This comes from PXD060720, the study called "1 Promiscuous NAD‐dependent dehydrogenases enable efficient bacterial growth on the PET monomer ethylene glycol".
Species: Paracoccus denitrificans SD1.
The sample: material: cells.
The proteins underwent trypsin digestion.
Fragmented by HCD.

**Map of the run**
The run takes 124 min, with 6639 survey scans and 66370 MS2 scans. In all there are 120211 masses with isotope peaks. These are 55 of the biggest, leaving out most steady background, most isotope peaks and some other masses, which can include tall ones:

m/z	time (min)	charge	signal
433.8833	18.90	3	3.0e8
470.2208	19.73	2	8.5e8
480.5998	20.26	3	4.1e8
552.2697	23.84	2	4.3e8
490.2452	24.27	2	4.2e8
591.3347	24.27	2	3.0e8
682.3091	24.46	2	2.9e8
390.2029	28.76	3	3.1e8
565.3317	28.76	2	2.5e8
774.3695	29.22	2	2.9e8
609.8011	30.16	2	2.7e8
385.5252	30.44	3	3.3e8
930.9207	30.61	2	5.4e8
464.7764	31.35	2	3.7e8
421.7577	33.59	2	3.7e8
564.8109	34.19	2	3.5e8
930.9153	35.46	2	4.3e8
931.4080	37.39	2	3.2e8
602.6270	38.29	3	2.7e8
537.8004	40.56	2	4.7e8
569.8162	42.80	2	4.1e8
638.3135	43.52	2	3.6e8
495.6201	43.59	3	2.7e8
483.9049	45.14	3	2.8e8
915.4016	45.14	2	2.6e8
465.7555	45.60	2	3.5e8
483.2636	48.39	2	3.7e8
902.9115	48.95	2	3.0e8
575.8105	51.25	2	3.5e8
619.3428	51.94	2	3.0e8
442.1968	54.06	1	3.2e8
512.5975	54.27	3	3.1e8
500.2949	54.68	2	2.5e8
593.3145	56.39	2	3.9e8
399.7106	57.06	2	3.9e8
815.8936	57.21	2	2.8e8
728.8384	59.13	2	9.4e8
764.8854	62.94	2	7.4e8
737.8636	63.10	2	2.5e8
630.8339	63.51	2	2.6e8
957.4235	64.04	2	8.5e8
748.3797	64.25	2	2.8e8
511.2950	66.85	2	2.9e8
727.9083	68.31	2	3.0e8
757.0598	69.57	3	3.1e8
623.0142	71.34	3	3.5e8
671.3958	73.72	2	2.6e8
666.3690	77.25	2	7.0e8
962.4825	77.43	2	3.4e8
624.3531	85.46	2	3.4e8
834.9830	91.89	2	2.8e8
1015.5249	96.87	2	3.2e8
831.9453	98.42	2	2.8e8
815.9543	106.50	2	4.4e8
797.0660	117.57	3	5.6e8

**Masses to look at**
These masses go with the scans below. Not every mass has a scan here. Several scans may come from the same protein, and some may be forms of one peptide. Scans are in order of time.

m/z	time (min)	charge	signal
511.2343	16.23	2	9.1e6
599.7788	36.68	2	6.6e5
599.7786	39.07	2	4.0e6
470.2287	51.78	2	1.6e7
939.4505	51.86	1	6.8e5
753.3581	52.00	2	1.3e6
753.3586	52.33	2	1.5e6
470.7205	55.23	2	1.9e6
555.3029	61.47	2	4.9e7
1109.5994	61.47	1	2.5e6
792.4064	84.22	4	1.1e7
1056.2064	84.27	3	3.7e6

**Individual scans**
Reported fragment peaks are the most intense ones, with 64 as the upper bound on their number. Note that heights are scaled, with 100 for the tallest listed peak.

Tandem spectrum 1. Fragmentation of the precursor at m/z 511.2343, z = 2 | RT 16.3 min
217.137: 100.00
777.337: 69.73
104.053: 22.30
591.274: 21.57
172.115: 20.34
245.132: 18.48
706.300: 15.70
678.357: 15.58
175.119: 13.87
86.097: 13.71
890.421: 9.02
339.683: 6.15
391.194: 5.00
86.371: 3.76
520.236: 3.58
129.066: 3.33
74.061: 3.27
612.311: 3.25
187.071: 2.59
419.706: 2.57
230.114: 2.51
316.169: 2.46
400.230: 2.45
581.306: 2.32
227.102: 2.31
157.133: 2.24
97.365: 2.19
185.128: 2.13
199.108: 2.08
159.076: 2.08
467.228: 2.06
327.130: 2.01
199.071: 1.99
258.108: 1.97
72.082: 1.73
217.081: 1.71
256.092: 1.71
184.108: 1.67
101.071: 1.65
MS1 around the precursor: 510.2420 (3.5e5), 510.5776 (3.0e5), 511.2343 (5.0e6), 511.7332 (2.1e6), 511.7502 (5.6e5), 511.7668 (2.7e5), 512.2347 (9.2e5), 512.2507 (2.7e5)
Ranking:
1. MIADAETDR [0.99]
Peaks accounted for: 74.061 -> T immonium | 86.097 -> L/I immonium | 104.053 -> M immonium | 157.133 -> int. IA-CO | 159.076 -> int. AD-CO | 175.119 -> y1 | 185.128 -> int. IA | 187.071 -> int. AD | 199.071 -> int. TD-H2O | 217.081 -> int. TD | 217.137 -> a2 | 245.132 -> b2 | 258.108 -> int. ADA | 316.169 -> b3 | 391.194 -> y3 | 520.236 -> y4 | 591.274 -> y5 | 706.300 -> y6 | 777.337 -> y7 | 890.421 -> y8

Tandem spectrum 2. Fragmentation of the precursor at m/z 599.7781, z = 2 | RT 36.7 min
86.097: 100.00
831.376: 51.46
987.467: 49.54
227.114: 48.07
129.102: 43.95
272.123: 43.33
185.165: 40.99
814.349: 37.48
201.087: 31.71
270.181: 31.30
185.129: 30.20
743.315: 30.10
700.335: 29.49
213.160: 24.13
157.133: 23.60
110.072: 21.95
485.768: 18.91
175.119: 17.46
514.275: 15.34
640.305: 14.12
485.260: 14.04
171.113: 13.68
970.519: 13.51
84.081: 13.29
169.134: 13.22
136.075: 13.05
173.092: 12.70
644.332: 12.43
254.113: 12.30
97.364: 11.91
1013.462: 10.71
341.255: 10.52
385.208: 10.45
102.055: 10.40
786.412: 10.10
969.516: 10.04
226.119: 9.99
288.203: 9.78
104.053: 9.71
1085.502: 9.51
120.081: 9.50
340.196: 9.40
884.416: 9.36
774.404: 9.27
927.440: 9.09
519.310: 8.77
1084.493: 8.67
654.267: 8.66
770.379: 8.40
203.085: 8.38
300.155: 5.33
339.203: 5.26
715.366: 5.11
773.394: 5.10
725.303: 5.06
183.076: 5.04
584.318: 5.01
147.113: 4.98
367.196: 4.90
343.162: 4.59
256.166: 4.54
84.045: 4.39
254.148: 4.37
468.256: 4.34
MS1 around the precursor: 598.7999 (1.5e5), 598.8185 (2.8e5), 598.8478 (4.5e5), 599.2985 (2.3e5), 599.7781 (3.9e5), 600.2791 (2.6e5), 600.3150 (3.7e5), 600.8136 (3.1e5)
Ranking:
1. EAALACGDGAIHA [0.90]
Peaks accounted for: 84.045 -> E-H2O immonium | 86.097 -> L/I immonium | 102.055 -> a1 | 110.072 -> H immonium | 173.092 -> a2 | 183.076 -> b2-H2O | 201.087 -> b2 | 227.114 -> y2 | 254.113 -> b3-H2O | 256.166 -> int. AAL | 272.123 -> b3 | 340.196 -> y3 | 367.196 -> b4-H2O | 385.208 -> b4 | 468.256 -> y5 | 640.305 -> y7 | 725.303 -> y8-H2O | 743.315 -> y8 | 814.349 -> y9 | 927.440 -> y10
Probably co-isolated: VLGVMGEGPNAR, 2+, precursor 600.31. Ions: 175.119 -> y1 | 213.160 -> b2 | 270.181 -> b3 | 514.275 -> y5 | 700.335 -> y7 | 831.376 -> y8 | 987.467 -> y10

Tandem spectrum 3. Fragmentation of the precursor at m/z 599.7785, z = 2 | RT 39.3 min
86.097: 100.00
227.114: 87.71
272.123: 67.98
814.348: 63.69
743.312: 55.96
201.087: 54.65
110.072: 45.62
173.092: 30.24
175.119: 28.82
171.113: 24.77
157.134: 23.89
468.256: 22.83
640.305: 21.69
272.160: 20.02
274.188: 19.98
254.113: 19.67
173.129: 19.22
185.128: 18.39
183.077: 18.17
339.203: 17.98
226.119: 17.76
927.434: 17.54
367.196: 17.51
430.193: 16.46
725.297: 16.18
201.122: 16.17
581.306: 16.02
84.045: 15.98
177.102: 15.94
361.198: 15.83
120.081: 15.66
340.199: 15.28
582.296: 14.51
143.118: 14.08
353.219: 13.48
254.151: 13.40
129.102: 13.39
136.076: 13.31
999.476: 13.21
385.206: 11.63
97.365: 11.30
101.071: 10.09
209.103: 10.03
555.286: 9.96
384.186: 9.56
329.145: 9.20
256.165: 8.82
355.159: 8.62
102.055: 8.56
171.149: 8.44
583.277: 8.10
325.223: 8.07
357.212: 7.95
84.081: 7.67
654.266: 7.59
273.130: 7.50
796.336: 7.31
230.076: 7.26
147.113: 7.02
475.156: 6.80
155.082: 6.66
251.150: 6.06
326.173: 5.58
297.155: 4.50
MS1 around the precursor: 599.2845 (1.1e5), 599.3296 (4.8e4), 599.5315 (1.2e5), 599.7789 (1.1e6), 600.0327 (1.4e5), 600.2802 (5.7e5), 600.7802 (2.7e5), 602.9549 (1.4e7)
The same precursor as scan 2, but 3 min later. Shared peaks include that scan's b4, y2, y3, y5, y7, y8, y9 and y10.
Ranking:
1. EAALACGDGAIHA [0.90]
Peaks accounted for: 84.045 -> E-H2O immonium | 86.097 -> L/I immonium | 102.055 -> a1 | 110.072 -> H immonium | 157.134 -> int. AL-CO | 173.092 -> a2 | 183.077 -> b2-H2O | 185.128 -> int. AL | 201.087 -> b2 | 209.103 -> y2-H2O | 227.114 -> y2 | 230.076 -> int. GDG | 251.150 -> int. IH | 254.113 -> b3-H2O | 256.165 -> int. AAL | 272.123 -> b3 | 340.199 -> y3 | 357.212 -> a4 | 367.196 -> b4-H2O | 385.206 -> b4 | 468.256 -> y5 | 583.277 -> y6 | 640.305 -> y7 | 725.297 -> y8-H2O | 743.312 -> y8 | 796.336 -> y9-H2O | 814.348 -> y9 | 927.434 -> y10

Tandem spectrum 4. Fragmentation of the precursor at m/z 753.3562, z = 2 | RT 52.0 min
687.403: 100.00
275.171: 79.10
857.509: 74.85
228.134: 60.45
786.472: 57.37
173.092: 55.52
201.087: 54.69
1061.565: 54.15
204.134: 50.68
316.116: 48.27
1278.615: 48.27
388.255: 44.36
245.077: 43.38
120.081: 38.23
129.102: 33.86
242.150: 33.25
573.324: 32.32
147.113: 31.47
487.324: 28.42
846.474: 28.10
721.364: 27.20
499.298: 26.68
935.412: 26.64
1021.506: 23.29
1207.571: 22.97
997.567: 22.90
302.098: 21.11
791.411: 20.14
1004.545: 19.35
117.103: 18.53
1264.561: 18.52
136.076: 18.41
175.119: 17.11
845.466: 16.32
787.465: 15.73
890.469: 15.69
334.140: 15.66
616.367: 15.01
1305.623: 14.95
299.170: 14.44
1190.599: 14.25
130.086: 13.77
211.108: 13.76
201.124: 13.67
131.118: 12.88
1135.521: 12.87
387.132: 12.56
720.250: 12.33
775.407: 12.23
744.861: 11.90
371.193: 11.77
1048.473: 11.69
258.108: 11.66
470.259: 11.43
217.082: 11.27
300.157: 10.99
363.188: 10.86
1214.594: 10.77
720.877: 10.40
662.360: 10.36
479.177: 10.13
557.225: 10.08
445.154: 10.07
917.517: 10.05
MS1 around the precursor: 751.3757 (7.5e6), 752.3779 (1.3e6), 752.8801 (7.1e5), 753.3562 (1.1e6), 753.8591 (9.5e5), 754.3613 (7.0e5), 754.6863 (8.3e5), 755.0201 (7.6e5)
Ranking:
1. AEDEGM(ox)AVAEVIAGK [0.90]
Peaks accounted for: 129.102 -> y1-H2O | 130.086 -> y1-NH3 | 147.113 -> y1 | 173.092 -> a2 | 201.087 -> b2 | 204.134 -> y2 | 217.082 -> int. ED-CO | 242.150 -> int. AVA | 245.077 -> int. ED | 275.171 -> y3 | 300.157 -> int. VAE | 302.098 -> int. DEG | 316.116 -> b3 | 371.193 -> int. AVAE | 388.255 -> y4 | 445.154 -> b4 | 487.324 -> y5 | 616.367 -> y6 | 687.403 -> y7 | 720.250 -> b7 | 721.364 -> p-CH4SO 2+ | 786.472 -> y8 | 857.509 -> y9 | 997.567 -> y11-CH4SO | 1004.545 -> y10 | 1061.565 -> y11 | 1190.599 -> y12 | 1305.623 -> y13

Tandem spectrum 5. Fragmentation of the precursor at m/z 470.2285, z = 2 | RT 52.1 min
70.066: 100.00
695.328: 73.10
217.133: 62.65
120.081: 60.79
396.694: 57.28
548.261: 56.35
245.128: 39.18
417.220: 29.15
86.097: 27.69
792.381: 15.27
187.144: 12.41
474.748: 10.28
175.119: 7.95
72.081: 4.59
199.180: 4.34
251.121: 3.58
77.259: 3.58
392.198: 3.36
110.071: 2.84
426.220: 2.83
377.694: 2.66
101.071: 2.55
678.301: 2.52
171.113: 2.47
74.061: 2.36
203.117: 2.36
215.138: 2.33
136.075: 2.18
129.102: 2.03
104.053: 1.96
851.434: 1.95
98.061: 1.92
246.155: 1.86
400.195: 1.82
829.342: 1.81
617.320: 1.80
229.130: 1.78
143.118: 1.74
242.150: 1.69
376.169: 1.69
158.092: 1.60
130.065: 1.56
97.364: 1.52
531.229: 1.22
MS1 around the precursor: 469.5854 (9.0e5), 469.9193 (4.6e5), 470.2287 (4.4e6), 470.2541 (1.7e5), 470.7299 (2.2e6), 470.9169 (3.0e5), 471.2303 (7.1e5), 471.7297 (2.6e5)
Ranking:
1. FPFMGNAR [0.99]
Peaks accounted for: 70.066 -> P immonium | 104.053 -> M immonium | 120.081 -> F immonium | 158.092 -> y1-NH3 | 175.119 -> y1 | 217.133 -> a2 | 229.130 -> y2-NH3 | 245.128 -> b2 | 246.155 -> y2 | 376.169 -> int. PFM | 392.198 -> b3 | 396.694 -> y7 2+ | 400.195 -> y4-NH3 | 417.220 -> y4 | 531.229 -> y5-NH3 | 548.261 -> y5 | 678.301 -> y6-NH3 | 695.328 -> y6 | 792.381 -> y7

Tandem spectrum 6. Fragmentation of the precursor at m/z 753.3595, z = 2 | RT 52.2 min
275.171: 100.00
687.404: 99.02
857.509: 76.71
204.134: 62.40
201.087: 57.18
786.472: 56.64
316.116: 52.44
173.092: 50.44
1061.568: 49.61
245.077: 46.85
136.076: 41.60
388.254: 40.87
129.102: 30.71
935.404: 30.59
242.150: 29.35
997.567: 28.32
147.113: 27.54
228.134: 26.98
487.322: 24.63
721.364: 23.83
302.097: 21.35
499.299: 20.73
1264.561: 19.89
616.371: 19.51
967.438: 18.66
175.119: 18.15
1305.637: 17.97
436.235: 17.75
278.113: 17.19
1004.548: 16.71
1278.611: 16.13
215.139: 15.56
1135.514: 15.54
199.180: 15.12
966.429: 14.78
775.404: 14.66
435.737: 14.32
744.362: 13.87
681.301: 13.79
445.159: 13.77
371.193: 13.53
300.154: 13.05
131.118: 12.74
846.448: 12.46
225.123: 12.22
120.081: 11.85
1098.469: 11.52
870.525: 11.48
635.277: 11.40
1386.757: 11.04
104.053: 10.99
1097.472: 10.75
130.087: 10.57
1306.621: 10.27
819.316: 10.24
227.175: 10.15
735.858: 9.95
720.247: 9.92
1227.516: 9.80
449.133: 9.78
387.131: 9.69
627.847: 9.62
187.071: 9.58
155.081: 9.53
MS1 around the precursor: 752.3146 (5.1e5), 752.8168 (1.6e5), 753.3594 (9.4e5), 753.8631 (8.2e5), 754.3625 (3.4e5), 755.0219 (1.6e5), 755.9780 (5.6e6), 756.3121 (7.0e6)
The same precursor as scan 4 and at about the same time. Recurring here: scan 4's y5, y6, y7, y8, y9, y10, y11 and y13.
Ranking:
1. AEDEGM(ox)AVAEVIAGK [0.99]
Peaks accounted for: 104.053 -> M immonium | 129.102 -> y1-H2O | 130.087 -> y1-NH3 | 147.113 -> y1 | 173.092 -> a2 | 187.071 -> int. EG | 201.087 -> b2 | 204.134 -> y2 | 242.150 -> int. AVA | 245.077 -> int. ED | 275.171 -> y3 | 300.154 -> int. VAE | 302.097 -> int. DEG | 316.116 -> b3 | 371.193 -> int. AVAE | 388.254 -> y4 | 445.159 -> b4 | 449.133 -> int. DEGM(ox) | 487.322 -> y5 | 616.371 -> y6 | 687.404 -> y7 | 720.247 -> b7 | 721.364 -> p-CH4SO 2+ | 744.362 -> p-H2O 2+ | 786.472 -> y8 | 819.316 -> b8 | 857.509 -> y9 | 997.567 -> y11-CH4SO | 1004.548 -> y10 | 1061.568 -> y11 | 1305.637 -> y13

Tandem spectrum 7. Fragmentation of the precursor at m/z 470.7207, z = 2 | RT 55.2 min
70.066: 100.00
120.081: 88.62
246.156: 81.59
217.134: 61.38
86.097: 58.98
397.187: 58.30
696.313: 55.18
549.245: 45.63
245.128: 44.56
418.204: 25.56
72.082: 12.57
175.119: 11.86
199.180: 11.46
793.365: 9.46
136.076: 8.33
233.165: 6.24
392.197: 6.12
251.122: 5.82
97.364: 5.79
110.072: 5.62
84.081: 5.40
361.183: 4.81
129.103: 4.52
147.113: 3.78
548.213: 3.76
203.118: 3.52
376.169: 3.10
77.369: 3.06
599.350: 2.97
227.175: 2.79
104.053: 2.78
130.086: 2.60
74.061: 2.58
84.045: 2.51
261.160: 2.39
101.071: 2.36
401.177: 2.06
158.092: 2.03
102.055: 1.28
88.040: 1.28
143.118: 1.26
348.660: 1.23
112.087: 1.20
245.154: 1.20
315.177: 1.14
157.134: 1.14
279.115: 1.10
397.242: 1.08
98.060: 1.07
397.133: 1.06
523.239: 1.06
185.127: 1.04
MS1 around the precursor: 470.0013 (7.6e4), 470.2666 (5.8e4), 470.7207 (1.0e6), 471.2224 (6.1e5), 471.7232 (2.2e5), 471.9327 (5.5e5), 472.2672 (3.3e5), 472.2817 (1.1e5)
Against scan 5, this peptide measures about 0.98 Da heavier. Shared peaks include scan 5's b2, b3, y1 and y2. Moved by the same mass, divided by the ion's charge: that scan's y4 to 418.204, y5 to 549.245, y6 to 696.313, y7 to 793.365, y7 2+ to 397.187.
Ranking:
1. FPFMGN(deam)AR [0.99]
Peaks accounted for: 70.066 -> P immonium | 104.053 -> M immonium | 112.087 -> R-NH3 immonium | 120.081 -> F immonium | 158.092 -> y1-NH3 | 175.119 -> y1 | 217.134 -> a2 | 245.128 -> b2 | 246.156 -> y2 | 251.122 -> int. FM-CO | 279.115 -> int. FM | 348.660 -> y6 2+ | 361.183 -> y3 | 376.169 -> int. PFM | 392.197 -> b3 | 397.187 -> y7 2+ | 401.177 -> y4-NH3 | 418.204 -> y4 | 523.239 -> b4 | 549.245 -> y5 | 696.313 -> y6 | 793.365 -> y7

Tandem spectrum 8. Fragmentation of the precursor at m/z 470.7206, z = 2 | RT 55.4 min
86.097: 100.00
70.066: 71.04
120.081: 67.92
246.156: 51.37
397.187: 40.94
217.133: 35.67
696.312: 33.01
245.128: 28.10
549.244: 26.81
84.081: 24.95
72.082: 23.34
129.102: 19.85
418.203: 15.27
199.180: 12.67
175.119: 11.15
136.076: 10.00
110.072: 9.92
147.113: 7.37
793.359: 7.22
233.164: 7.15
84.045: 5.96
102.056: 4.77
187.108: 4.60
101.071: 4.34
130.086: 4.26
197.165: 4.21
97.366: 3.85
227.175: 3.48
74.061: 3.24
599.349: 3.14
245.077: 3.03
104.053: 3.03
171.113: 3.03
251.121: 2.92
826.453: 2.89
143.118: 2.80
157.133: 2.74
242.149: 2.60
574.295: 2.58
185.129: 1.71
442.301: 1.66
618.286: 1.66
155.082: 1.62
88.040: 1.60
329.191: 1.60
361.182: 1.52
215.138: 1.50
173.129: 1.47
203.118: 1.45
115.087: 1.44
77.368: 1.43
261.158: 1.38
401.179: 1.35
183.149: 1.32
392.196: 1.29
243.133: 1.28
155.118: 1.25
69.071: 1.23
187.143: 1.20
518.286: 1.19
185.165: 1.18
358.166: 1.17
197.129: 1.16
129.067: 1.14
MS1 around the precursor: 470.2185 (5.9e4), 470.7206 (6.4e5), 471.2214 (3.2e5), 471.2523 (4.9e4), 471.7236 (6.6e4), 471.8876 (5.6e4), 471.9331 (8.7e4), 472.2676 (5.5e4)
Same precursor as scan 7 and at about the same time. The peaks in common include scan 7's y1, y2, y3, y4, y5, y6, y7 and y7 2+.
Ranking:
1. FPFMGN(deam)AR [0.99]
Peaks accounted for: 70.066 -> P immonium | 104.053 -> M immonium | 120.081 -> F immonium | 175.119 -> y1 | 217.133 -> a2 | 245.128 -> b2 | 246.156 -> y2 | 361.182 -> y3 | 392.196 -> b3 | 397.187 -> y7 2+ | 401.179 -> y4-NH3 | 418.203 -> y4 | 549.244 -> y5 | 696.312 -> y6 | 793.359 -> y7

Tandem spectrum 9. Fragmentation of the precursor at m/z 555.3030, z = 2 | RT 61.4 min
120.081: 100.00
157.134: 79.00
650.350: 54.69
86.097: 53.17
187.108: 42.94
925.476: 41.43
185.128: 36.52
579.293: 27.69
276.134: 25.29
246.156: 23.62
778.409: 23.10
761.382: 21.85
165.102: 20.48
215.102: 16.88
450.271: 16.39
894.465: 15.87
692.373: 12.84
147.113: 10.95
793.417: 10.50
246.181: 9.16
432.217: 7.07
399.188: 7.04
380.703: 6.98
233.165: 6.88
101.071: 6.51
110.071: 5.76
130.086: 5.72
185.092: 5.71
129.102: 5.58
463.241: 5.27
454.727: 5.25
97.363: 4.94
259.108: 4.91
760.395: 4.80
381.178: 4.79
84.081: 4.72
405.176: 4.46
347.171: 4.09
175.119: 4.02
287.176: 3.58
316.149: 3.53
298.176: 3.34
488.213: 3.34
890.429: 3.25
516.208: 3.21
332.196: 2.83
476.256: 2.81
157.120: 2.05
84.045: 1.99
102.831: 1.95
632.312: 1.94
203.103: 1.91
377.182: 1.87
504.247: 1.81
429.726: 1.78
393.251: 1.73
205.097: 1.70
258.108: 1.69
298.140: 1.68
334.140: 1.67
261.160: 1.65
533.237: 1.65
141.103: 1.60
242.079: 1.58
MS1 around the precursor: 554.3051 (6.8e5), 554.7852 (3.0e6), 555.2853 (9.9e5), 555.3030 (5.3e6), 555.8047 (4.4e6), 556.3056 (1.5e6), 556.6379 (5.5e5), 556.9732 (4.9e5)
Ranking:
1. ALFQAEGFVK [0.99]
Peaks accounted for: 84.045 -> E-H2O immonium | 84.081 -> K-NH3 immonium | 86.097 -> L/I immonium | 101.071 -> Q immonium | 120.081 -> F immonium | 129.102 -> y1-H2O | 130.086 -> y1-NH3 | 147.113 -> y1 | 157.134 -> a2 | 185.128 -> b2 | 205.097 -> int. GF | 233.165 -> int. LF-CO | 246.181 -> y2 | 258.108 -> int. AEG | 261.160 -> int. LF | 276.134 -> int. FQ | 332.196 -> b3 | 334.140 -> int. EGF | 347.171 -> int. FQA | 380.703 -> y7-H2O 2+ | 393.251 -> y3 | 405.176 -> int. AEGF | 450.271 -> y4 | 454.727 -> y8-NH3 2+ | 463.241 -> y8 2+ | 650.350 -> y6 | 760.395 -> y7-H2O | 761.382 -> y7-NH3 | 778.409 -> y7 | 925.476 -> y8
Probably co-isolated: DVTTLFADAR, 2+, precursor 554.78. Ions: 175.119 -> y1 | 215.102 -> b2 | 246.156 -> y2 | 316.149 -> b3 | 432.217 -> y4 | 692.373 -> y6 | 793.417 -> y7 | 894.465 -> y8

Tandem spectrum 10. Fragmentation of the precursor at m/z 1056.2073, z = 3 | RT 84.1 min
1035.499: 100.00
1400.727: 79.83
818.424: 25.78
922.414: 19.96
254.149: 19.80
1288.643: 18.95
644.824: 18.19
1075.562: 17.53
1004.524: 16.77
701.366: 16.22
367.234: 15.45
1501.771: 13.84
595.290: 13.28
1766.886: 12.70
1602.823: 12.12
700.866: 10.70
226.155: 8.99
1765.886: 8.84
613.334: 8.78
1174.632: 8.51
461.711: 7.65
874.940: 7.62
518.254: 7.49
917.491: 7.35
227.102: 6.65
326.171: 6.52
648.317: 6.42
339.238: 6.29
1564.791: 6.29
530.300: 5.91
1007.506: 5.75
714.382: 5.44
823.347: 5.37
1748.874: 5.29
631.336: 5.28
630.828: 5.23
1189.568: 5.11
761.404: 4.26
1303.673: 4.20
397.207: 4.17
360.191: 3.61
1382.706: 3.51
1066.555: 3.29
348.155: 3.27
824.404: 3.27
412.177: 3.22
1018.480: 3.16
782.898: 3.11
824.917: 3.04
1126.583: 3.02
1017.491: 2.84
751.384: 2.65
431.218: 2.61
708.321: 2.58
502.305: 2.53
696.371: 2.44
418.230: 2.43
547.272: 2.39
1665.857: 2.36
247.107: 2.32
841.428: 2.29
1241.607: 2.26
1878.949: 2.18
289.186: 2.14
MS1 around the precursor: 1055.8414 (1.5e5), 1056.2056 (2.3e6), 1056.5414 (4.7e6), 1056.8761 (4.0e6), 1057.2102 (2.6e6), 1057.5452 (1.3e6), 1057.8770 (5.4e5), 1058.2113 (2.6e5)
Ranking:
1. HGHVNYDVIPGVIYTTPEVASVGLTEEAAK [0.99]
Peaks accounted for: 227.102 -> int. PE | 254.149 -> int. PGV | 289.186 -> y3 | 326.171 -> int. PEV | 367.234 -> int. VIPG | 397.207 -> int. PEVA | 412.177 -> b7 2+ | 418.230 -> y4 | 431.218 -> b4 | 461.711 -> b8 2+ | 518.254 -> b9 2+ | 530.300 -> int. PGVIY | 547.272 -> y5 | 595.290 -> b11 2+ | 644.824 -> b12 2+ | 648.317 -> y6 | 700.866 -> y14 2+ | 701.366 -> b13 2+ | 708.321 -> b6 | 751.384 -> y15 2+ | 761.404 -> y7 | 782.898 -> b14 2+ | 818.424 -> y8 | 823.347 -> b7 | 874.940 -> b16-H2O 2+ | 917.491 -> y9 | 922.414 -> b8 | 1004.524 -> y10 | 1007.506 -> a9 | 1017.491 -> b9-H2O | 1018.480 -> b9-NH3 | 1035.499 -> b9 | 1066.555 -> y21 2+ | 1075.562 -> y11 | 1174.632 -> y12 | 1189.568 -> b11 | 1288.643 -> b12 | 1303.673 -> y13 | 1382.706 -> y14-H2O | 1400.727 -> y14 | 1501.771 -> y15 | 1564.791 -> b14 | 1602.823 -> y16 | 1748.874 -> b16-H2O | 1765.886 -> y17 | 1766.886 -> b16

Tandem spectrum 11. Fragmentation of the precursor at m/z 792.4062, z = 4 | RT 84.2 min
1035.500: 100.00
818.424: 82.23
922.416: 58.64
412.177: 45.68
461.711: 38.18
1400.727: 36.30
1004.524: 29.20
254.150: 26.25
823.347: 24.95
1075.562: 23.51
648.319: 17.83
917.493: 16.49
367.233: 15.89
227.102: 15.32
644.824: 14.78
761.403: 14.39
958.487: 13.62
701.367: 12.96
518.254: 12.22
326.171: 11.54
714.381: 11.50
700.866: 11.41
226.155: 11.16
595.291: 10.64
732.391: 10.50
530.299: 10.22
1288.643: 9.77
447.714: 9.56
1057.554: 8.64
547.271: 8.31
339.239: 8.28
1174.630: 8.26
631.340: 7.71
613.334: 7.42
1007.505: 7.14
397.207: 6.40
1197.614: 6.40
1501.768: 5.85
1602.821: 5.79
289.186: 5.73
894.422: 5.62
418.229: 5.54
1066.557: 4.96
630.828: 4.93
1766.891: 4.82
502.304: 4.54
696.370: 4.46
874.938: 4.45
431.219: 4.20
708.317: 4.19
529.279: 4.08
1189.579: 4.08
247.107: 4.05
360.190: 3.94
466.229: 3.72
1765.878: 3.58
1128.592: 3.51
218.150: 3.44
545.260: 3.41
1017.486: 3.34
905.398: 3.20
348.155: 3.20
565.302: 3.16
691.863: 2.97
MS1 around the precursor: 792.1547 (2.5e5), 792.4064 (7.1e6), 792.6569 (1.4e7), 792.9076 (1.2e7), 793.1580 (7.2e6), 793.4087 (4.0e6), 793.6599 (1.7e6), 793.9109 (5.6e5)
The same neutral mass as scan 10, at another charge and at about the same time. Shared peaks include that scan's y11, y12, y14, y14 2+, y15, y16, y17 and y21 2+.
Ranking:
1. HGHVNYDVIPGVIYTTPEVASVGLTEEAAK [0.99]
Peaks accounted for: 218.150 -> y2 | 227.102 -> int. PE | 254.150 -> int. PGV | 289.186 -> y3 | 326.171 -> int. PEV | 367.233 -> int. VIPG | 397.207 -> int. PEVA | 412.177 -> b7 2+ | 418.229 -> y4 | 431.219 -> b4 | 461.711 -> b8 2+ | 518.254 -> b9 2+ | 529.279 -> y11-H2O 2+ | 530.299 -> int. PGVIY | 545.260 -> b5 | 547.271 -> y5 | 595.291 -> b11 2+ | 631.340 -> int. PGVIYT | 644.824 -> b12 2+ | 648.319 -> y6 | 691.863 -> y14-H2O 2+ | 700.866 -> y14 2+ | 701.367 -> b13 2+ | 708.317 -> b6 | 761.403 -> y7 | 818.424 -> y8 | 823.347 -> b7 | 874.938 -> b16-H2O 2+ | 894.422 -> a8 | 917.493 -> y9 | 922.416 -> b8 | 1004.524 -> y10 | 1007.505 -> b29 3+ | 1017.486 -> b9-H2O | 1035.500 -> b9 | 1057.554 -> y11-H2O | 1066.557 -> y21 2+ | 1075.562 -> y11 | 1174.630 -> y12 | 1189.579 -> b11 | 1288.643 -> b12 | 1400.727 -> y14 | 1501.768 -> y15 | 1602.821 -> y16 | 1765.878 -> y17 | 1766.891 -> b16

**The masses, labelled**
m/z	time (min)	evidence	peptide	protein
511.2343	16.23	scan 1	MIADAETDR	Dihydrolipoyl dehydrogenase (A1AZG9)
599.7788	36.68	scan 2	EAALACGDGAIHA	Dihydrolipoyl dehydrogenase (A1AZG9)
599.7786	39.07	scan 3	EAALACGDGAIHA	Dihydrolipoyl dehydrogenase (A1AZG9)
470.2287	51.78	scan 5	FPFMGNAR	Dihydrolipoyl dehydrogenase (A1AZG9)
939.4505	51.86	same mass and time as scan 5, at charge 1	FPFMGNAR	Dihydrolipoyl dehydrogenase (A1AZG9)
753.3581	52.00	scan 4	AEDEGM(ox)AVAEVIAGK	Dihydrolipoyl dehydrogenase (A1AZG9)
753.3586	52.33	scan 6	AEDEGM(ox)AVAEVIAGK	Dihydrolipoyl dehydrogenase (A1AZG9)
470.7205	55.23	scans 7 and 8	FPFMGN(deam)AR	Dihydrolipoyl dehydrogenase (A1AZG9)
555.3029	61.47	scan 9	ALFQAEGFVK	Dihydrolipoyl dehydrogenase (A1AZG9)
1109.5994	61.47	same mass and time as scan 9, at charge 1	ALFQAEGFVK	Dihydrolipoyl dehydrogenase (A1AZG9)
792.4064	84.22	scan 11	HGHVNYDVIPGVIYTTPEVASVGLTEEAAK	Dihydrolipoyl dehydrogenase (A1AZG9)
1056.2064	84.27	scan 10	HGHVNYDVIPGVIYTTPEVASVGLTEEAAK	Dihydrolipoyl dehydrogenase (A1AZG9)

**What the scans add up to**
- Scans 1, 2, 3, 4, 5, 6, 7, 8, 9, 10 and 11: 6 peptides of Dihydrolipoyl dehydrogenase (Pden_0551, A1AZG9). These scans cover residues 322-366, 377-384, 387-405 and 452-464 of its 464 residues.